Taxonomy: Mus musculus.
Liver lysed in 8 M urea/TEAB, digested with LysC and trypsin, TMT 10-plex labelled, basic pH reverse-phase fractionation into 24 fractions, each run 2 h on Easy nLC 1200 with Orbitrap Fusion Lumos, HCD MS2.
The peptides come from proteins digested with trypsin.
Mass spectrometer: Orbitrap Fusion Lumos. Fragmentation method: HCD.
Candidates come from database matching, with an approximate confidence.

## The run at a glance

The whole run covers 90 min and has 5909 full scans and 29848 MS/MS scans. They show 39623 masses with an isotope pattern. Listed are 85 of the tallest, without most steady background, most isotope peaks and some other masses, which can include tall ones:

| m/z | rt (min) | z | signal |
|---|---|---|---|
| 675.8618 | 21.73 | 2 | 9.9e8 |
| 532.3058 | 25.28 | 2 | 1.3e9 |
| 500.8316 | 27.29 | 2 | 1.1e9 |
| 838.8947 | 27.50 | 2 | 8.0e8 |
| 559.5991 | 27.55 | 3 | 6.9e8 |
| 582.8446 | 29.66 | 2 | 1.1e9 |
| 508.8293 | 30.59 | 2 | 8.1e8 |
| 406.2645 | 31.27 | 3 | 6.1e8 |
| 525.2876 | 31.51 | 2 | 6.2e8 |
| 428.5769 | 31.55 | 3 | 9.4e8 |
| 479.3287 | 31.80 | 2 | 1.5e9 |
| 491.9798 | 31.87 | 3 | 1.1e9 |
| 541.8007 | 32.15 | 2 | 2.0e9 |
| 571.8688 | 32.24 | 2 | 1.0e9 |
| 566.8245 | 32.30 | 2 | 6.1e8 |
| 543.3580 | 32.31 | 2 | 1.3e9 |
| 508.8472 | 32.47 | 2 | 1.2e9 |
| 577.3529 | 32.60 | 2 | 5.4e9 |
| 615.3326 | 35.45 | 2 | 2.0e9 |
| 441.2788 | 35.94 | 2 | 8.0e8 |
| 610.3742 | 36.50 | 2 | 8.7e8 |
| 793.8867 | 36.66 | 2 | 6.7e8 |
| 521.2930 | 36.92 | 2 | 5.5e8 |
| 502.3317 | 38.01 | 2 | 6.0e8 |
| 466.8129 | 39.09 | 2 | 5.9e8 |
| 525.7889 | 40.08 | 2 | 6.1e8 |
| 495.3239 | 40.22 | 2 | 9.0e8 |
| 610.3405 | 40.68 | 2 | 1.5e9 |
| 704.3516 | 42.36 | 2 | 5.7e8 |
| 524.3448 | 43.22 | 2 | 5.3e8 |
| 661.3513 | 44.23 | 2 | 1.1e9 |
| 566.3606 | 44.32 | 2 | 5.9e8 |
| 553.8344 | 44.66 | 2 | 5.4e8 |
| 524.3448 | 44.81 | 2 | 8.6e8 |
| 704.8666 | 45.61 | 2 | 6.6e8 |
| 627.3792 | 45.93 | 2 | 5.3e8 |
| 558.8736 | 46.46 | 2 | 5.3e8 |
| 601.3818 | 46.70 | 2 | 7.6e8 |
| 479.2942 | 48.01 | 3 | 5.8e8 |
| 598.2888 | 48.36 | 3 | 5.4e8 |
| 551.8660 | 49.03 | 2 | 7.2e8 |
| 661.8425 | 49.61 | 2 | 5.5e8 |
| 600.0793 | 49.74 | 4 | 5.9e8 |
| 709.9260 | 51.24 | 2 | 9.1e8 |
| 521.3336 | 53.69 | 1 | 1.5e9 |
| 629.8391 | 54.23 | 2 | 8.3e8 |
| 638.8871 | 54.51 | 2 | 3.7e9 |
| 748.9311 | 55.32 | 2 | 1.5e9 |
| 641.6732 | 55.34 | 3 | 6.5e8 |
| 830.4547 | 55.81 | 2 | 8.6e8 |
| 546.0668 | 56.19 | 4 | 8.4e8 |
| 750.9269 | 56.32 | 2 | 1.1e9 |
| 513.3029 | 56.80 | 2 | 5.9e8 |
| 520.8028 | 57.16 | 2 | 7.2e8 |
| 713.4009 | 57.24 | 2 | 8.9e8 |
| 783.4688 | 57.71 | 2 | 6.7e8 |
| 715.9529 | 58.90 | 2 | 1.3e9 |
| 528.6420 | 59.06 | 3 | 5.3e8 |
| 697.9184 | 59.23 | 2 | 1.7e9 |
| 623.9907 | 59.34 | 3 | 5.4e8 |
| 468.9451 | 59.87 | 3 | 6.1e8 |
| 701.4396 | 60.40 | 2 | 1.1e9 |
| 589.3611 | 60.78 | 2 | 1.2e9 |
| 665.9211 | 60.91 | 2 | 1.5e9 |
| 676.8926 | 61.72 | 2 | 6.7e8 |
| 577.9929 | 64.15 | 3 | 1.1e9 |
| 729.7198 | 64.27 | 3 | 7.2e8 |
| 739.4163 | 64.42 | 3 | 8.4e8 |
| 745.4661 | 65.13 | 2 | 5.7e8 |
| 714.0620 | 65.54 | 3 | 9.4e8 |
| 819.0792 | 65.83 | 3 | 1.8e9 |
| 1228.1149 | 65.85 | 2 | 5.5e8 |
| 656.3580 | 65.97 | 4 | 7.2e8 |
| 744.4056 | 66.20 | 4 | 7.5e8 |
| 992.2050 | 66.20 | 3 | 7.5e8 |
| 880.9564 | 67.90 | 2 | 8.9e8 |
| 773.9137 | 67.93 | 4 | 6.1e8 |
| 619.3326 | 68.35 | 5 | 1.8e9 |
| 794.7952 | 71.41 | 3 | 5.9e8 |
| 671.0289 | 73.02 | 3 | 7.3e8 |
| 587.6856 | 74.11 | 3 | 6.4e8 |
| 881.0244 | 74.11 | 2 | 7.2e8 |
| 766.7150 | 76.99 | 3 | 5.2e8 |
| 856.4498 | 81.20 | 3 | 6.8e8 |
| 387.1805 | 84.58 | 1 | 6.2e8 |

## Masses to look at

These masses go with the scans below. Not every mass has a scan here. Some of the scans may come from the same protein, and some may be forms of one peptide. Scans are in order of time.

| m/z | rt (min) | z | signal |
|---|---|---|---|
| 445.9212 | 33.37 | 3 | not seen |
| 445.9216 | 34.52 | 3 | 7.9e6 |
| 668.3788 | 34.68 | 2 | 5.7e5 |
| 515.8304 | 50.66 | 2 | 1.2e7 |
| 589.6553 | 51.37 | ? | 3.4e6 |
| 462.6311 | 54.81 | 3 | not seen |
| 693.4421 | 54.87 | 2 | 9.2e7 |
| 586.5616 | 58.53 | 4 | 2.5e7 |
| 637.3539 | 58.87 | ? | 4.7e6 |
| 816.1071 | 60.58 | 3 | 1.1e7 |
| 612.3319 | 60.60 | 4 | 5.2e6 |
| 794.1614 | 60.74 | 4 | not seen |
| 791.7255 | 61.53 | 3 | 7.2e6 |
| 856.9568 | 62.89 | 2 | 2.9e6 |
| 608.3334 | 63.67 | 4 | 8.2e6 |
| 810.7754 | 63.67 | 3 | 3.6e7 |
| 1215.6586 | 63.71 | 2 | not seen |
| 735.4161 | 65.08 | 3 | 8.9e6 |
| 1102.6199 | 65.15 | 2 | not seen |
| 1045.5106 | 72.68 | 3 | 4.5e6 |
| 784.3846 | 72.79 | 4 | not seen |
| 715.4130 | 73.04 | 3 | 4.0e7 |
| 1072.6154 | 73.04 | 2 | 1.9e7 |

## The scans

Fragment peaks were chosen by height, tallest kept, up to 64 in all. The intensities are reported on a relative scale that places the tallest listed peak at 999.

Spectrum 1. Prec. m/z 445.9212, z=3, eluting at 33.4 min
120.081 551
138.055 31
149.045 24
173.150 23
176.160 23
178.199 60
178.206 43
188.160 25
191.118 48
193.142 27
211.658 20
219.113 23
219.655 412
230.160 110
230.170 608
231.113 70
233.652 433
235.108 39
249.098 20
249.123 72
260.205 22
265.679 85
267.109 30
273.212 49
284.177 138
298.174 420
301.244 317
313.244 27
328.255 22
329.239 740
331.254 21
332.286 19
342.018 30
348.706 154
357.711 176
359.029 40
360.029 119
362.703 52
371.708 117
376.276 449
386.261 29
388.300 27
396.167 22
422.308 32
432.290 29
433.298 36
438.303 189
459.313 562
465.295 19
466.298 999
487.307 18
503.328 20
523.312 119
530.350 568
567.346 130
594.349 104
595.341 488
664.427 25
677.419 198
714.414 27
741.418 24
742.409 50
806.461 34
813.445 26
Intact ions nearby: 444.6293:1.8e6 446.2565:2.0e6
Rank 1: (+229.16)-VHEFAM(+15.99)K(+229.16)
Conf.: high
From: Probable imidazolonepropionase (Amdhd1, Q9DBA8)
Explained peaks: 466.298 is b2; 329.239 is b1; 230.170 is cleaved tag; 530.350 is y3-CH4SO; 459.313 is y2-CH4SO; 120.081 is Imm-F; 595.341 is b3; 376.276 is y1; 233.652 is b2(2+); 298.174 is b3(2+); 301.244 is a1; 677.419 is y4-CH4SO; 438.303 is a2; 567.346 is a3; 523.312 is y2; 371.708 is b4(2+); 594.349 is y3; 362.703 is b4-H2O(2+); 742.409 is b4; 191.118 is internal FA-CO; 806.461 is y5-CH4SO; 267.109 is internal HE; 714.414 is a4; 813.445 is b5; 741.418 is y4; 219.113 is internal FA; 249.098 is internal HE-H2O

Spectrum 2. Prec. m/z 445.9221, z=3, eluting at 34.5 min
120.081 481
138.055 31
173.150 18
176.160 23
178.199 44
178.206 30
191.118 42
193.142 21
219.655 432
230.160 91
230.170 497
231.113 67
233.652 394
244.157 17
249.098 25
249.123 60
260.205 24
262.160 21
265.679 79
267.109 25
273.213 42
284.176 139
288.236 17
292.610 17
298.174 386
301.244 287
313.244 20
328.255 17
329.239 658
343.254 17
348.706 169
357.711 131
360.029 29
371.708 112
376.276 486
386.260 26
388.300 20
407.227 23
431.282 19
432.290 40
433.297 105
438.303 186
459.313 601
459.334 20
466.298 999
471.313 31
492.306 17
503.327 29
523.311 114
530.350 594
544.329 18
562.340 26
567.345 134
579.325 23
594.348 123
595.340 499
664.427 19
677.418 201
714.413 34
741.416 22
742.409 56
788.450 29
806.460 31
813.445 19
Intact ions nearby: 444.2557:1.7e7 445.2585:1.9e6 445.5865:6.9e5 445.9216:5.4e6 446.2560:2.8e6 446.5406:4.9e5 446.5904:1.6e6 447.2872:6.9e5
Same precursor as scan 1. Shared peaks include scan 1's b3(2+), b4, b4(2+), b5, y1, y2, y3 and y4.
Rank 1: (+229.16)-VHEFAM(+15.99)K(+229.16)
Conf.: high
From: Probable imidazolonepropionase (Amdhd1, Q9DBA8)
Explained peaks: 466.298 is b2; 329.239 is b1; 459.313 is y2-CH4SO; 530.350 is y3-CH4SO; 595.340 is b3; 230.170 is cleaved tag; 376.276 is y1; 120.081 is Imm-F; 233.652 is b2(2+); 298.174 is b3(2+); 301.244 is a1; 677.418 is y4-CH4SO; 438.303 is a2; 567.345 is a3; 594.348 is y3; 523.311 is y2; 371.708 is b4(2+); 230.160 is y2-CH4SO(2+); 742.409 is b4; 714.413 is a4; 806.460 is y5-CH4SO; 267.109 is internal HE; 249.098 is internal HE-H2O; 407.227 is b5(2+); 741.416 is y4; 262.160 is y2(2+); 813.445 is b5

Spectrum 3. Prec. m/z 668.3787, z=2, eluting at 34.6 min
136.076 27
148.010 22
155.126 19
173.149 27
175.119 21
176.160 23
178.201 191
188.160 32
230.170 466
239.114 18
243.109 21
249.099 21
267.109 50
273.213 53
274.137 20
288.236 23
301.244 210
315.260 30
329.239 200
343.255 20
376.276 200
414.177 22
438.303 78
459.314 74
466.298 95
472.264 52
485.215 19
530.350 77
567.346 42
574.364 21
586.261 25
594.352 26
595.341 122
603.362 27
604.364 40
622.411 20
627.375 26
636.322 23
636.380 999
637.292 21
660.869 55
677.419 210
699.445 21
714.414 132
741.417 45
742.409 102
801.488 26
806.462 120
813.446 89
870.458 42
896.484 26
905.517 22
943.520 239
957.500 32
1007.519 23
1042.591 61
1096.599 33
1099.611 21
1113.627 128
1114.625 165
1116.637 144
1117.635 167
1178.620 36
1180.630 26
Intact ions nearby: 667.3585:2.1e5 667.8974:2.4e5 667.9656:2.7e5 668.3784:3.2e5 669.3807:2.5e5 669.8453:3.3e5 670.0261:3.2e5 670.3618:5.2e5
The same neutral mass as scan 1, in a different charge state. Shared peaks include that scan's b1, b2, b3, b4, b5, y1, y3 and y4.
Rank 1: (+229.16)-VHEFAM(+15.99)K(+229.16)
Conf.: high
From: Probable imidazolonepropionase (Amdhd1, Q9DBA8)
Explained peaks: 636.380 is parent-CH4SO(2+); 230.170 is cleaved tag; 943.520 is y6-CH4SO; 301.244 is a1; 677.419 is y4-CH4SO; 329.239 is b1; 376.276 is y1; 714.414 is a4; 595.341 is b3; 806.462 is y5-CH4SO; 742.409 is b4; 466.298 is b2; 813.446 is b5; 438.303 is a2; 530.350 is y3-CH4SO; 459.314 is y2-CH4SO; 741.417 is y4; 870.458 is y5; 567.346 is a3; 896.484 is b6-CH4SO; 594.352 is y3; 1007.519 is y6; 414.177 is internal HEF; 485.215 is internal HEFA

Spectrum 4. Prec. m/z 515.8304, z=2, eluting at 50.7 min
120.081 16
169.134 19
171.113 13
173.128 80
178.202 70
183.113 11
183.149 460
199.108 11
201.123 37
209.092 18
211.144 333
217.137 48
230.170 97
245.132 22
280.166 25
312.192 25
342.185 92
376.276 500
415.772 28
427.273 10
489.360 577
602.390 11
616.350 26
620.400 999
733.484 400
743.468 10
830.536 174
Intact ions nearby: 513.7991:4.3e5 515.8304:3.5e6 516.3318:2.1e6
Rank 1: VTPLMIK(+229.16)
Conf.: fairly high
From: Selenide, water dikinase 2 (Sephs2, P97364) (or a close relative)
Explained peaks: 620.400 is y3; 489.360 is y2; 376.276 is y1; 183.149 is internal PL-CO; 733.484 is y4; 211.144 is internal PL; 830.536 is y5; 230.170 is cleaved tag; 342.185 is internal PLM; 173.128 is a2; 217.137 is internal LM-CO; 201.123 is b2; 415.772 is y5(2+); 312.192 is internal TPL; 280.166 is b3-H2O; 245.132 is internal LM; 171.113 is internal TP-CO; 199.108 is internal TP; 183.113 is b2-H2O; 602.390 is y3-H2O

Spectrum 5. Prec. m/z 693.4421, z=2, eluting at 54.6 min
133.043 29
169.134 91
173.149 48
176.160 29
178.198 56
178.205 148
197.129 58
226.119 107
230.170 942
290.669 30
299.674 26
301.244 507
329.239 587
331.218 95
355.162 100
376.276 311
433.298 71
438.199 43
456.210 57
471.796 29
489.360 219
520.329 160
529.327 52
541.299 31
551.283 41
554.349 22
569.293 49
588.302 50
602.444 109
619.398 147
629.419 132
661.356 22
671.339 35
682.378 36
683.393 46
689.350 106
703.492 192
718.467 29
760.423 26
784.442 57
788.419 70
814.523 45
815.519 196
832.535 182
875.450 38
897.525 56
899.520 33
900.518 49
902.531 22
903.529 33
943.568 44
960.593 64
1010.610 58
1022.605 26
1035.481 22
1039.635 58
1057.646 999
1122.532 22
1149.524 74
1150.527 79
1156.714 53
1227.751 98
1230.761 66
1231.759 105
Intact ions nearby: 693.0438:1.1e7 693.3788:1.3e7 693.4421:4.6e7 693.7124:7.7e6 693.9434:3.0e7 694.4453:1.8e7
Rank 1: (+229.16)-VPQETLLK(+229.16)
Conf.: high
From: Selenide, water dikinase 2 (Sephs2, P97364)
Explained peaks: 1057.646 is y7; 230.170 is cleaved tag; 329.239 is b1; 301.244 is a1; 376.276 is y1; 489.360 is y2; 703.492 is y4; 832.535 is y5; 602.444 is y3; 226.119 is internal PQ; 355.162 is internal PQE; 960.593 is y6; 1039.635 is y7-H2O; 1010.610 is b7; 456.210 is internal PQET; 784.442 is b5; 897.525 is b6; 529.327 is y7(2+); 569.293 is internal PQETL; 683.393 is b4; 814.523 is y5-H2O; 943.568 is y6-NH3; 682.378 is internal PQETLL; 471.796 is y6-H2O(2+); 554.349 is b3
Probable second peptide in the scan: (+229.16)-TPC(+57.02)TVSC(+57.02)NIPVVSGK(+229.16) (3+), giving 433.298 is y2; 520.329 is y3; 588.302 is b3; 619.398 is y4; 689.350 is b4; 718.467 is y5; 788.419 is b5; 815.519 is y6; 875.450 is b6; 1035.481 is b7; 1149.524 is b8

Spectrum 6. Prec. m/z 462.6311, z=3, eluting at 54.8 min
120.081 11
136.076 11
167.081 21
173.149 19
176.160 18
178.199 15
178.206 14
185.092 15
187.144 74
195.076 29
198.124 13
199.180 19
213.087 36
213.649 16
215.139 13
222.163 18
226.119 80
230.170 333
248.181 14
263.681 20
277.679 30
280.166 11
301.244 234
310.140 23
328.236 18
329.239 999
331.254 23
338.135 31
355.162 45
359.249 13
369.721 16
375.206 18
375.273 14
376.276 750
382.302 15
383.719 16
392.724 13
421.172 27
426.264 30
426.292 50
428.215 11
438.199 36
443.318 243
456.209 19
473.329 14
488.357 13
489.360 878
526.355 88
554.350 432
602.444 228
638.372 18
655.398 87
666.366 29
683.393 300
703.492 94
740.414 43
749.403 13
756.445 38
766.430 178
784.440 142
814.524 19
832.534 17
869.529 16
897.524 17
The same neutral mass as scan 5, at another charge and at about the same time. Shared peaks include that scan's b4, b5, b6, y1, y2, y3, y4 and y5.
Rank 1: (+229.16)-VPQETLLK(+229.16)
Conf.: high
From: Selenide, water dikinase 2 (Sephs2, P97364)
Explained peaks: 329.239 is b1; 489.360 is y2; 376.276 is y1; 554.350 is b3; 230.170 is cleaved tag; 683.393 is b4; 301.244 is a1; 602.444 is y3; 766.430 is b5-H2O; 784.440 is b5; 703.492 is y4; 526.355 is a3; 655.398 is a4; 226.119 is internal PQ; 187.144 is internal TL-CO; 426.292 is b2; 355.162 is internal PQE; 756.445 is a5; 666.366 is b4-NH3; 814.524 is y5-H2O; 456.209 is internal PQET; 832.534 is y5; 897.524 is b6; 869.529 is a6; 198.124 is internal PQ-CO; 215.139 is internal TL; 359.249 is y1-NH3

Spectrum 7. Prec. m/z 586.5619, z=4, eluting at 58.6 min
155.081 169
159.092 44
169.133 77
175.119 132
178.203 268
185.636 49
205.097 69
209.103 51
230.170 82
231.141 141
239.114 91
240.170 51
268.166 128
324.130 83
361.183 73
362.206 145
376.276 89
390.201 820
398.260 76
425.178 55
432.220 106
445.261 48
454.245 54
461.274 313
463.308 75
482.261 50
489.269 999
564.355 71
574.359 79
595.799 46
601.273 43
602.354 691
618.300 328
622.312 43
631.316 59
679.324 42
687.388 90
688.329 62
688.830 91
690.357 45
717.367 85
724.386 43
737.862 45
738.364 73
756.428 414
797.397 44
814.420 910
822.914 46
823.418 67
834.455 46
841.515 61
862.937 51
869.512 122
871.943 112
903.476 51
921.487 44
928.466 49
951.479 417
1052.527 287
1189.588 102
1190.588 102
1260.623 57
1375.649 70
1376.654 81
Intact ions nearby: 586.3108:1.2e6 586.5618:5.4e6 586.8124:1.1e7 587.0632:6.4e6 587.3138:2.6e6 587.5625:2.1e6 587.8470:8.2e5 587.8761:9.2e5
Rank 1: (+229.16)-C(+57.02)VLPGLVDAHTHPVWAGER
Conf.: high
From: Probable imidazolonepropionase (Amdhd1, Q9DBA8)
Explained peaks: 489.269 is b2; 814.420 is y7; 390.201 is b1; 602.354 is b3; 951.479 is y8; 756.428 is b5; 618.300 is y5; 461.274 is a2; 1052.527 is y9; 155.081 is internal PG; 362.206 is a1; 175.119 is y1; 268.166 is internal LPG; 869.512 is b6; 432.220 is y4; 1189.588 is y10; 1190.588 is y10 isotope; 688.830 is y12(2+) isotope; 239.114 is internal HT; 717.367 is y6; 324.130 is internal DAH; 230.170 is cleaved tag; 1376.654 is y12 isotope; 574.359 is a3; 738.364 is y13(2+) isotope; 361.183 is y3; 1375.649 is y12; 823.418 is y15(2+) isotope; 688.329 is y12(2+); 841.515 is a6; 1260.623 is y11; 425.178 is internal DAHT; 454.245 is internal PVWA; 862.937 is y16-NH3(2+); 209.103 is internal AH; 482.261 is internal PGLVD; 822.914 is y15(2+); 737.862 is y13(2+); 797.397 is y7-NH3; 159.092 is Imm-W; 601.273 is y5-NH3; 679.324 is y12-H2O(2+)

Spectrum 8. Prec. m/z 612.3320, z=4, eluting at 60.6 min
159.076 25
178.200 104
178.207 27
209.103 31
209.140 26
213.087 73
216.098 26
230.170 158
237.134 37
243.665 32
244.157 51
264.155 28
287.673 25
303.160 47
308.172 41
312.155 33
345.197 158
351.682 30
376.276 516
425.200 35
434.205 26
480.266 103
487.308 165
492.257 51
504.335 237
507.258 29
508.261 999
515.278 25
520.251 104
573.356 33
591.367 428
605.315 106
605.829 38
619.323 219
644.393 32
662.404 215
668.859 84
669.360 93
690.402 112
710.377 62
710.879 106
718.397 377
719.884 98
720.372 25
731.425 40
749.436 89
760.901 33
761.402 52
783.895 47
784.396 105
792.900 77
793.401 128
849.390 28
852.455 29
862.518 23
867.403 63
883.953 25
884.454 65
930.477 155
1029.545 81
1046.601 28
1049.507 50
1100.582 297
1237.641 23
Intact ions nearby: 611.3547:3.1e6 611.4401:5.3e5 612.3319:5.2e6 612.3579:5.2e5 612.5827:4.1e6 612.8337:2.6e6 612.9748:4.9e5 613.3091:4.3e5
Rank 1: (+229.16)-DYPLPDVAHVTM(+15.99)LSASQK(+229.16)
Conf.: high
From: Cytochrome c oxidase subunit 4 isoform 1, mitochondrial (Cox4i1, P19783)
Explained peaks: 508.261 is b2; 376.276 is y1; 591.367 is y3; 718.397 is b4; 1100.582 is b8; 504.335 is y2; 619.323 is b9(2+); 662.404 is y4; 487.308 is y2-NH3; 345.197 is b1; 230.170 is cleaved tag; 930.477 is b6; 793.401 is b12(2+) isotope; 690.402 is a4; 605.315 is b3; 710.879 is b11-H2O(2+) isotope; 520.251 is internal PDVAH; 480.266 is a2; 669.360 is b10(2+) isotope; 749.436 is y5; 668.859 is b10(2+); 1029.545 is b7; 792.900 is b12(2+); 213.087 is internal PD; 710.377 is b11-H2O(2+); 244.157 is y2-NH3(2+); 783.895 is b12-H2O(2+); 308.172 is internal VAH; 731.425 is y5-H2O; 237.134 is internal HV; 312.155 is internal PDV; 573.356 is y3-H2O; 644.393 is y4-H2O; 209.103 is internal AH; 1046.601 is y8-CH4SO; 216.098 is internal SQ; 209.140 is internal HV-CO; 883.953 is b14-H2O(2+); 159.076 is internal SA; 287.673 is y3-NH3(2+); 1237.641 is b9; 862.518 is y6

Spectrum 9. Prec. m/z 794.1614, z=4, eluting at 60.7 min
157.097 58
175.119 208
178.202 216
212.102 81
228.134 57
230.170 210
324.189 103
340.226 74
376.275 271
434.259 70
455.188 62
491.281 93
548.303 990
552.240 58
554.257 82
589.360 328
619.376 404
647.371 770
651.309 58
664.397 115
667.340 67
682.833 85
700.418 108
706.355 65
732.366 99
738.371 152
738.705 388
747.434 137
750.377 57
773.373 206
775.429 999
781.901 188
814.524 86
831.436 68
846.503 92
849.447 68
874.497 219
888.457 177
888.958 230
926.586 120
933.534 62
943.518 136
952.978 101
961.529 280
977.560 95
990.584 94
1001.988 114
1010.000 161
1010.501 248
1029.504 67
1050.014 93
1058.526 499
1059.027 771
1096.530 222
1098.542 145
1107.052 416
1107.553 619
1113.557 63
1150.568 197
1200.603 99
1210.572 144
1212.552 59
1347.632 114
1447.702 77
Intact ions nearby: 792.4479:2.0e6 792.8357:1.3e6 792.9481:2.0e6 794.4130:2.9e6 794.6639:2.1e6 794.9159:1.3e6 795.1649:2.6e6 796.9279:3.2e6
Rank 1: (+229.16)-GFGGVQVSPPNENVVVHNPSRPWWER
Conf.: high
From: Pancreatic alpha-amylase 2a5 (Amy2a5, P00688)
Explained peaks: 775.429 is b6; 548.303 is b4; 1059.027 is y17(2+) isotope; 647.371 is b5; 1107.553 is y18(2+) isotope; 1058.526 is y17(2+); 1107.052 is y18(2+); 619.376 is a5; 738.705 is y18(3+) isotope; 961.529 is b8; 1010.501 is y16(2+) isotope; 888.958 is y14(2+) isotope; 1096.530 is y8-NH3; 874.497 is b7; 230.170 is cleaved tag; 175.119 is y1; 773.373 is y5; 1150.568 is y19(2+); 781.901 is y12(2+); 888.457 is y14(2+); 1010.000 is y16(2+); 738.371 is y18(3+); 1098.542 is y18-NH3(2+); 1210.572 is y9-NH3; 747.434 is a6; 943.518 is b8-H2O; 1347.632 is y10-NH3; 952.978 is y15(2+); 732.366 is y11(2+); 491.281 is b3; 1050.014 is y17-NH3(2+); 846.503 is a7; 682.833 is y10(2+); 554.257 is internal PNENV; 212.102 is internal PN; 434.259 is b2; 831.436 is y13(2+); 1113.557 is y8; 933.534 is a8; 455.188 is internal PNEN; 157.097 is internal GV; 552.240 is internal PPNEN; 651.309 is internal PPNENV; 228.134 is internal VQ

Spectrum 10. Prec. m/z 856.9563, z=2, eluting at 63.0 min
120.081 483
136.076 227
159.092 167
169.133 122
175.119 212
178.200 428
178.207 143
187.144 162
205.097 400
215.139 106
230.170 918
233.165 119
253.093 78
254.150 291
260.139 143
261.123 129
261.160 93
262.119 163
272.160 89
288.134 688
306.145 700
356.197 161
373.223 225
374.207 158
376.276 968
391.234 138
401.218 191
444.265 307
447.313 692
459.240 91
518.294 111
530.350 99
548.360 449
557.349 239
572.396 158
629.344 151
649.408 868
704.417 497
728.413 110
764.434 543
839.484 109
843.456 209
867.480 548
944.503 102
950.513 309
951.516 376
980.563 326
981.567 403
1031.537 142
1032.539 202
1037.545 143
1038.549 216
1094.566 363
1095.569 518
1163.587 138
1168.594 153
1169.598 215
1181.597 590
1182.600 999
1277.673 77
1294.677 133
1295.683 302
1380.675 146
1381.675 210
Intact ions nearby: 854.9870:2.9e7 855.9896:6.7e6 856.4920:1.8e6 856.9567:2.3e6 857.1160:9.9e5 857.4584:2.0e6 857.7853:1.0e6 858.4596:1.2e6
Rank 1: FGTLLSGSWDTTAK(+229.16)
Conf.: high
From: Phospholipase A-2-activating protein (Plaa, P27612)
Explained peaks: 376.276 is y1; 230.170 is cleaved tag; 649.408 is y4; 306.145 is b3; 447.313 is y2; 288.134 is b3-H2O; 1181.597 is y9; 764.434 is y5; 120.081 is Imm-F; 548.360 is y3; 205.097 is b2; 1094.566 is y8; 950.513 is y6; 254.150 is internal GTL-H2O; 401.218 is b4-H2O; 159.092 is Imm-W; 187.144 is internal TL-CO; 1037.545 is y7; 1163.587 is y9-H2O; 1294.677 is y10; 215.139 is internal TL; 530.350 is y3-H2O; 272.160 is internal GTL

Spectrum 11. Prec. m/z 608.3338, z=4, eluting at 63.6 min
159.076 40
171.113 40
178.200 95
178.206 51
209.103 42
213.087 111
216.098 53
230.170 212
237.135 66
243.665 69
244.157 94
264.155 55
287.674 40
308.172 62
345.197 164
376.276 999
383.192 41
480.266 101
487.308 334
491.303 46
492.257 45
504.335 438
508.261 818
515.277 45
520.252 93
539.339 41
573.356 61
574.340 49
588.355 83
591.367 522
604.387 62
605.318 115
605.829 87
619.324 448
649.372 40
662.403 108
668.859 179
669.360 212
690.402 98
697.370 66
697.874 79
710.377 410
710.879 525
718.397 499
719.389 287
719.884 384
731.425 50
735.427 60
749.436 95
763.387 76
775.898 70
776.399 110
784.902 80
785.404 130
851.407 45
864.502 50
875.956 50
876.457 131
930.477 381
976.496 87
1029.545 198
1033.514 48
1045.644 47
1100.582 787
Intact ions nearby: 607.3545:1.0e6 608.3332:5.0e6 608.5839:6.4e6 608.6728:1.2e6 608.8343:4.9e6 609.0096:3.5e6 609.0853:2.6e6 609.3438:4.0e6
Compared with scan 8, the neutral mass is about 15.99 Da lighter. The peaks in common include that scan's b8, b9(2+), b10(2+), y1, y2, y3, y4 and y5. Shifted by that mass, divided by the ion's charge: scan 8's b12(2+) to 784.902.
Rank 1: (+229.16)-DYPLPDVAHVTMLSASQK(+229.16)
Conf.: high
From: Cytochrome c oxidase subunit 4 isoform 1, mitochondrial (Cox4i1, P19783)
Explained peaks: 376.276 is y1; 508.261 is b2; 1100.582 is b8; 710.879 is b11-H2O(2+) isotope; 591.367 is y3; 718.397 is b4; 619.324 is b9(2+); 504.335 is y2; 710.377 is b11-H2O(2+); 930.477 is b6; 487.308 is y2-NH3; 719.389 is b11(2+); 230.170 is cleaved tag; 669.360 is b10(2+) isotope; 1029.545 is b7; 668.859 is b10(2+); 345.197 is b1; 785.404 is b12(2+) isotope; 605.318 is b3; 213.087 is internal PD; 776.399 is b12-H2O(2+) isotope; 662.403 is y4; 480.266 is a2; 690.402 is a4; 749.436 is y5; 244.157 is y2-NH3(2+); 520.252 is internal PDVAH; 784.902 is b12(2+); 775.898 is b12-H2O(2+); 237.135 is internal HV; 308.172 is internal VAH; 573.356 is y3-H2O; 216.098 is internal SQ; 875.956 is b14-H2O(2+); 731.425 is y5-H2O; 574.340 is y3-NH3; 209.103 is internal AH; 383.192 is internal PDVA; 287.674 is y3-NH3(2+); 171.113 is internal VA; 159.076 is internal SA
Probable second peptide in the scan: (+229.16)-IM(+15.99)ADSVNIMLDK(+229.16) (3+), giving 491.303 is y2; 604.387 is y3; 735.427 is y4; 763.387 is b5; 976.496 is b7

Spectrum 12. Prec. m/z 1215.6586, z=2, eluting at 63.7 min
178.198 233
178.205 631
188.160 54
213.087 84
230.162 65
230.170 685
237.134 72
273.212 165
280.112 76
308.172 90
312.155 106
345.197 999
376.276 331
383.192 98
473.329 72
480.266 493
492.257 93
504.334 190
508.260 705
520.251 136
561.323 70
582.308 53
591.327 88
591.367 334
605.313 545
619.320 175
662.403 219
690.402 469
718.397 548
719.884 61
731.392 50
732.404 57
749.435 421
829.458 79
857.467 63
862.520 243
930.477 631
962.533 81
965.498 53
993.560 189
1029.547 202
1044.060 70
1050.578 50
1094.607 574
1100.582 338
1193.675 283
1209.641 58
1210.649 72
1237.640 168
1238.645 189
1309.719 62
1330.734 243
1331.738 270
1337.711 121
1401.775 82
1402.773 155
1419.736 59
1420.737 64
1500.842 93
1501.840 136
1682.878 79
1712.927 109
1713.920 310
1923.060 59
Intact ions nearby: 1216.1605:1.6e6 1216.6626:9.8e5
Same neutral mass as scan 11, in a different charge state and at about the same time. The peaks in common include that scan's b7, b8, b9(2+), y1, y2, y3, y4 and y5.
Rank 1: (+229.16)-DYPLPDVAHVTMLSASQK(+229.16)
Conf.: high
From: Cytochrome c oxidase subunit 4 isoform 1, mitochondrial (Cox4i1, P19783)
Explained peaks: 345.197 is b1; 508.260 is b2; 230.170 is cleaved tag; 930.477 is b6; 1094.607 is y8; 718.397 is b4; 605.313 is b3; 480.266 is a2; 690.402 is a4; 749.435 is y5; 1100.582 is b8; 591.367 is y3; 376.276 is y1; 1193.675 is y9; 1331.738 is y10 isotope; 862.520 is y6; 1330.734 is y10; 662.403 is y4; 1029.547 is b7; 504.334 is y2; 993.560 is y7; 1238.645 is b9 isotope; 619.320 is b9(2+); 1237.640 is b9; 520.251 is internal PDVAH; 1501.840 is y12 isotope; 1712.927 is y14; 312.155 is internal PDV; 383.192 is internal PDVA; 1500.842 is y12; 308.172 is internal VAH; 213.087 is internal PD; 1401.775 is y11; 237.134 is internal HV; 1210.649 is a9 isotope; 1420.737 is b11-H2O isotope; 1419.736 is b11-H2O; 1923.060 is y16; 1209.641 is a9; 732.404 is y5-NH3

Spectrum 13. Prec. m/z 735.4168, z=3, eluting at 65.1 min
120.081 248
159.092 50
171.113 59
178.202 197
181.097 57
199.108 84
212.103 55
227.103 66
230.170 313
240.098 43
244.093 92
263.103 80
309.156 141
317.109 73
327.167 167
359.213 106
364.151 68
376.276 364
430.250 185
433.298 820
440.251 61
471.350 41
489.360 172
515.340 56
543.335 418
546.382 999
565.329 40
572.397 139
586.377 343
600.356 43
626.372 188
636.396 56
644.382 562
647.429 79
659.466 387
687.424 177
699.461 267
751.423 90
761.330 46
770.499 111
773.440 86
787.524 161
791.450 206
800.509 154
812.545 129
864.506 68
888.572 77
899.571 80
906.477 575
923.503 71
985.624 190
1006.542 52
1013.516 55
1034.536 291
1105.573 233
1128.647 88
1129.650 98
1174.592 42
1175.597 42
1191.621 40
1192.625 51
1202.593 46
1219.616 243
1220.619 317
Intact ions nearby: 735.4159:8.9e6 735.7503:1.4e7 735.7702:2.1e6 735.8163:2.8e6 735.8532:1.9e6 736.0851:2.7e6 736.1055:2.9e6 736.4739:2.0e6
Rank 1: (+229.16)-EALTFDQANPTQILGK(+229.16)
Conf.: high
From: Phospholipase A-2-activating protein (Plaa, P27612)
Explained peaks: 546.382 is y3; 433.298 is y2; 906.477 is b6; 644.382 is b4; 543.335 is b3; 659.466 is y4; 376.276 is y1; 1220.619 is b9 isotope; 230.170 is cleaved tag; 1034.536 is b7; 120.081 is Imm-F; 1219.616 is b9; 1105.573 is b8; 791.450 is b5; 985.624 is y7; 626.372 is b4-H2O; 430.250 is b2; 327.167 is internal PTQ; 787.524 is y5; 309.156 is internal PTQ-H2O; 770.499 is y5-NH3; 359.213 is b1; 244.093 is internal DQ; 773.440 is b5-H2O; 199.108 is internal PT; 263.103 is internal FD; 888.572 is y6; 364.151 is internal TFD; 440.251 is internal PTQI; 171.113 is internal LG; 181.097 is internal PT-H2O; 515.340 is a3; 212.103 is internal NP; 1006.542 is a7; 1192.625 is a9 isotope; 1202.593 is b9-NH3; 1191.621 is a9

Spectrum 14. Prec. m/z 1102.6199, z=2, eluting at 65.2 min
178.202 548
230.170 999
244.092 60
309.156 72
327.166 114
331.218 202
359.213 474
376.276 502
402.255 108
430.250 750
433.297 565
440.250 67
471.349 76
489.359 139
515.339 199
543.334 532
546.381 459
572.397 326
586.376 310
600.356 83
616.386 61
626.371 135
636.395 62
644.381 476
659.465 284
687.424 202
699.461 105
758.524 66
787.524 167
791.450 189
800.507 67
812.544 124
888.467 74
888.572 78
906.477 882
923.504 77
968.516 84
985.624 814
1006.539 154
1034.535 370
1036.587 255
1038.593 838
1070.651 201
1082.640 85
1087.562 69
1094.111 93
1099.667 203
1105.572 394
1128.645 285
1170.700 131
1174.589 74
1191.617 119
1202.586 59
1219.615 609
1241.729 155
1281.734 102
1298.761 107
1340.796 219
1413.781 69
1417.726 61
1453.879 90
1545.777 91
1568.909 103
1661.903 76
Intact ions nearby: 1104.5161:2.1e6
Same neutral mass as scan 13, at another charge and at about the same time. The peaks in common include scan 13's b9, y1, y2, y3, y4, y5, y6 and y7.
Rank 1: (+229.16)-EALTFDQANPTQILGK(+229.16)
Conf.: high
From: Phospholipase A-2-activating protein (Plaa, P27612)
Explained peaks: 230.170 is cleaved tag; 906.477 is b6; 985.624 is y7; 430.250 is b2; 1219.615 is b9; 433.297 is y2; 543.334 is b3; 376.276 is y1; 644.381 is b4; 359.213 is b1; 546.381 is y3; 1105.572 is b8; 1034.535 is b7; 659.465 is y4; 1099.667 is y8; 331.218 is a1; 515.339 is a3; 791.450 is b5; 787.524 is y5; 1006.539 is a7; 626.371 is b4-H2O; 1170.700 is y9; 1191.617 is a9; 327.166 is internal PTQ; 402.255 is a2; 1298.761 is y10; 1281.734 is y10-NH3; 1094.111 is parent-NH3(2+); 1545.777 is b12; 1082.640 is y8-NH3; 888.572 is y6; 1661.903 is y13; 888.467 is b6-H2O; 309.156 is internal PTQ-H2O; 1413.781 is y11; 1087.562 is b8-H2O; 440.250 is internal PTQI; 616.386 is a4; 1417.726 is b11; 244.092 is internal DQ; 1202.586 is b9-NH3

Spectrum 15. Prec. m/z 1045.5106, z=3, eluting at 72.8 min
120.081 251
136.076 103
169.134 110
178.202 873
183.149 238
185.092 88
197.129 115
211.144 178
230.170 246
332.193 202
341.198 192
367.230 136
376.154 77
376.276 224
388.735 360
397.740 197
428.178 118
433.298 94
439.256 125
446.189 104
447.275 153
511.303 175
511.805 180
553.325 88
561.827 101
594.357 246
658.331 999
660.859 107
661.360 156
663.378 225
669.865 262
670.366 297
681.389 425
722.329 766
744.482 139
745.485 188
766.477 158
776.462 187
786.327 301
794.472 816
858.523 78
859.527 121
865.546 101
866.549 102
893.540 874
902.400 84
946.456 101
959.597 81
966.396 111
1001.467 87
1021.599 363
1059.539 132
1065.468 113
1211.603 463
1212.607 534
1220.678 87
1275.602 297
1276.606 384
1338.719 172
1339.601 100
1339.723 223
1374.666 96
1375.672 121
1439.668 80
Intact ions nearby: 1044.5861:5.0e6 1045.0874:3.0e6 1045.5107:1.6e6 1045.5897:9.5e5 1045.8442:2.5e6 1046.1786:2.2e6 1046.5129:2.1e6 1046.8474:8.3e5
Rank 1: (+229.16)-HGGLSLVQTTDFFYPLVEDPYM(+15.99)M(+15.99)GR
Conf.: fairly high
From: Selenide, water dikinase 2 (Sephs2, P97364)
Explained peaks: 893.540 is b7; 794.472 is b6; 722.329 is y6-CH4SO; 681.389 is b5; 1276.606 is y11-CH4SO isotope; 1021.599 is b8; 388.735 is b6-H2O(2+); 786.327 is y6; 670.366 is b11(2+) isotope; 1275.602 is y11-CH4SO; 669.865 is b11(2+); 120.081 is Imm-F; 594.357 is b4; 230.170 is cleaved tag; 183.149 is internal PL-CO; 663.378 is b5-H2O; 1339.723 is b11 isotope; 332.193 is b5-H2O(2+); 397.740 is b6(2+); 341.198 is b5(2+); 776.462 is b6-H2O; 511.805 is b8(2+) isotope; 211.144 is internal PL; 511.303 is b8(2+); 1338.719 is b11; 766.477 is a6; 661.360 is b11-H2O(2+) isotope; 447.275 is b7(2+); 367.230 is b1; 439.256 is internal PLVE; 1065.468 is y9-CH4SO; 966.396 is y8-CH4SO; 660.859 is b11-H2O(2+); 446.189 is internal QTTD; 136.076 is Imm-Y; 866.549 is a7 isotope; 561.827 is b9(2+); 865.546 is a7; 1339.601 is y11

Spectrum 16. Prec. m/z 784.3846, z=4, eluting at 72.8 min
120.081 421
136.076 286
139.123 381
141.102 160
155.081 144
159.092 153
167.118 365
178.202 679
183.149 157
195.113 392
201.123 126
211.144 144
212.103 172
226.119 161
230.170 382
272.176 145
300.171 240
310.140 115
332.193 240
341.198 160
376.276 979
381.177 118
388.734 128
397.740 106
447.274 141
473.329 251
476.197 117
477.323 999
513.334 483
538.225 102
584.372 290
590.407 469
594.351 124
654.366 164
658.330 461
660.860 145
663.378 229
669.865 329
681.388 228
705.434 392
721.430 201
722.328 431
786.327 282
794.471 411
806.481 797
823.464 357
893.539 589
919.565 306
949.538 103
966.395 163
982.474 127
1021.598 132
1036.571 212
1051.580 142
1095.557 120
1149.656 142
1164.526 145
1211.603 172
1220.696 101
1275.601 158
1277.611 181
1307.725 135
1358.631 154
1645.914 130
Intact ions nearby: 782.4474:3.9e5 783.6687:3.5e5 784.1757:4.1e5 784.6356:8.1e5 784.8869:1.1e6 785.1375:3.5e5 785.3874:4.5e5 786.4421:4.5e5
The same neutral mass as scan 15, at another charge and at about the same time. Shared peaks include scan 15's b5(2+), b6, b6(2+), b7, b7(2+), b8, b11(2+) and y6.
Rank 1: (+229.16)-HGGLSLVQTTDFFYPLVEDPYM(+15.99)M(+15.99)GR
Conf.: fairly high
From: Selenide, water dikinase 2 (Sephs2, P97364)
Explained peaks: 893.539 is b7; 722.328 is y6-CH4SO; 120.081 is Imm-F; 794.471 is b6; 230.170 is cleaved tag; 669.865 is b11(2+); 136.076 is Imm-Y; 786.327 is y6; 332.193 is b5-H2O(2+); 663.378 is b5-H2O; 681.388 is b5; 966.395 is y8-CH4SO; 341.198 is b5(2+); 1275.601 is y11-CH4SO; 660.860 is b11-H2O(2+); 447.274 is b7(2+); 1021.598 is b8; 388.734 is b6-H2O(2+); 594.351 is b4; 397.740 is b6(2+)

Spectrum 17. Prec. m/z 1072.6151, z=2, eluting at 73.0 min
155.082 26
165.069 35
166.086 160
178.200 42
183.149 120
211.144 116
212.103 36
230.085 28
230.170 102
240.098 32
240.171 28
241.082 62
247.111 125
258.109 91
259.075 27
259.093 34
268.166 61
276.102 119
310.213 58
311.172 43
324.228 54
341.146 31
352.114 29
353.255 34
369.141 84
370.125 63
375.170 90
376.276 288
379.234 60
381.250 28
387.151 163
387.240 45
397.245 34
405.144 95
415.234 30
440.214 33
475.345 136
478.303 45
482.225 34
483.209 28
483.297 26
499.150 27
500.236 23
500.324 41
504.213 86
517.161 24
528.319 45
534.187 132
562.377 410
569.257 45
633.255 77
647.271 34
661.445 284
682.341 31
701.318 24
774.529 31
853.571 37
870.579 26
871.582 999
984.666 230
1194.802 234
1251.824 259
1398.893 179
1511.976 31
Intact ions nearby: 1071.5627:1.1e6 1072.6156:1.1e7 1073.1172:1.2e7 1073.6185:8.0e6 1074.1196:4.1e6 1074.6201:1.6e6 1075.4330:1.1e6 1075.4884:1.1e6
Rank 1: VM(+15.99)QEEIFGPILPIVSVK(+229.16)
Conf.: high
From: Aldehyde dehydrogenase family 3 member A2 (Aldh3a2, P47740)
Explained peaks: 871.582 is y6; 562.377 is y3; 376.276 is y1; 661.445 is y4; 1251.824 is y10; 1194.802 is y9; 984.666 is y7; 1398.893 is y11; 387.151 is internal QEE; 475.345 is y2; 534.187 is internal M(+15.99)QEE; 247.111 is b2; 183.149 is internal PI-CO; 276.102 is internal M(+15.99)Q; 211.144 is internal PI; 230.170 is cleaved tag; 405.144 is internal M(+15.99)QE; 258.109 is internal QE; 375.170 is b3; 504.213 is b4; 369.141 is internal QEE-H2O; 633.255 is b5; 241.082 is internal EE-H2O; 268.166 is internal GPI; 310.213 is internal PIV; 324.228 is internal PIL; 569.257 is b5-CH4SO; 311.172 is b3-CH4SO; 853.571 is y6-H2O; 259.093 is internal EE; 397.245 is internal PIVS; 440.214 is b4-CH4SO; 240.098 is internal QE-H2O; 774.529 is y5; 682.341 is b6-CH4SO; 1511.976 is y12; 415.234 is internal IFGP; 381.250 is internal GPIL; 155.082 is internal GP; 500.236 is internal QEEI

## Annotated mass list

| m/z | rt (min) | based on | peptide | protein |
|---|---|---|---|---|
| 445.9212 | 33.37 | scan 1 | (+229.16)-VHEFAM(+15.99)K(+229.16) | Amdhd1 |
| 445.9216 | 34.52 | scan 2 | (+229.16)-VHEFAM(+15.99)K(+229.16) | Amdhd1 |
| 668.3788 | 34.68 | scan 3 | (+229.16)-VHEFAM(+15.99)K(+229.16) | Amdhd1 |
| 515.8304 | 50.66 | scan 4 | VTPLMIK(+229.16) | Sephs2 (or a close relative) |
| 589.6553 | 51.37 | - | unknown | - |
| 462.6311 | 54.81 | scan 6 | (+229.16)-VPQETLLK(+229.16) | Sephs2 |
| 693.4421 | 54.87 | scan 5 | (+229.16)-VPQETLLK(+229.16) | Sephs2 |
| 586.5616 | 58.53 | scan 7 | (+229.16)-C(+57.02)VLPGLVDAHTHPVWAGER | Amdhd1 |
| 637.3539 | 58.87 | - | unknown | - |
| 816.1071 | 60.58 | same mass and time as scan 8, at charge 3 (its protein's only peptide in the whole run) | (+229.16)-DYPLPDVAHVTM(+15.99)LSASQK(+229.16) | Cox4i1 (rests on one peptide) |
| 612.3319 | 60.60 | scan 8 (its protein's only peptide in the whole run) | (+229.16)-DYPLPDVAHVTM(+15.99)LSASQK(+229.16) | Cox4i1 (rests on one peptide) |
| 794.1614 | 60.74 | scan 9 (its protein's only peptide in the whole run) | (+229.16)-GFGGVQVSPPNENVVVHNPSRPWWER | Amy2a5 (rests on one peptide) |
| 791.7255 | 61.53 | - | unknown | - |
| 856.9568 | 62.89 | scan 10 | FGTLLSGSWDTTAK(+229.16) | Plaa |
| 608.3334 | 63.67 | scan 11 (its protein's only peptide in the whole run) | (+229.16)-DYPLPDVAHVTMLSASQK(+229.16) | Cox4i1 (rests on one peptide) |
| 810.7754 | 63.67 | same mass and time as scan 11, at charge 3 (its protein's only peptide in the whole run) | (+229.16)-DYPLPDVAHVTMLSASQK(+229.16) | Cox4i1 (rests on one peptide) |
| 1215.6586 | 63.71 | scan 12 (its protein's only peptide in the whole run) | (+229.16)-DYPLPDVAHVTMLSASQK(+229.16) | Cox4i1 (rests on one peptide) |
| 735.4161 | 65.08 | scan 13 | (+229.16)-EALTFDQANPTQILGK(+229.16) | Plaa |
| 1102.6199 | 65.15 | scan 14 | (+229.16)-EALTFDQANPTQILGK(+229.16) | Plaa |
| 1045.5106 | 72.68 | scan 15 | (+229.16)-HGGLSLVQTTDFFYPLVEDPYM(+15.99)M(+15.99)GR | Sephs2 |
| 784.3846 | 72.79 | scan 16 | (+229.16)-HGGLSLVQTTDFFYPLVEDPYM(+15.99)M(+15.99)GR | Sephs2 |
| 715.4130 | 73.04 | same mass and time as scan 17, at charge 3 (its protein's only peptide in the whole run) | VM(+15.99)QEEIFGPILPIVSVK(+229.16) | Aldh3a2 (rests on one peptide) |
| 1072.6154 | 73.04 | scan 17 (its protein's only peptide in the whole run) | VM(+15.99)QEEIFGPILPIVSVK(+229.16) | Aldh3a2 (rests on one peptide) |

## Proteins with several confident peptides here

- Scans 1, 2, 3 and 7: 2 peptides of Probable imidazolonepropionase (Amdhd1, Q9DBA8). These scans cover residues 78-103 of its 426 residues.
- Scans 4, 5, 6, 15 and 16: 3 peptides of Selenide, water dikinase 2 (Sephs2, P97364). These scans cover residues 67-74, 131-155 and 194-200 of its 452 residues. 1 of the peptides could also come from a close relative.
- Scans 10, 13 and 14: 2 peptides of Phospholipase A-2-activating protein (Plaa, P27612). These scans cover residues 123-136 and 539-554 of its 794 residues.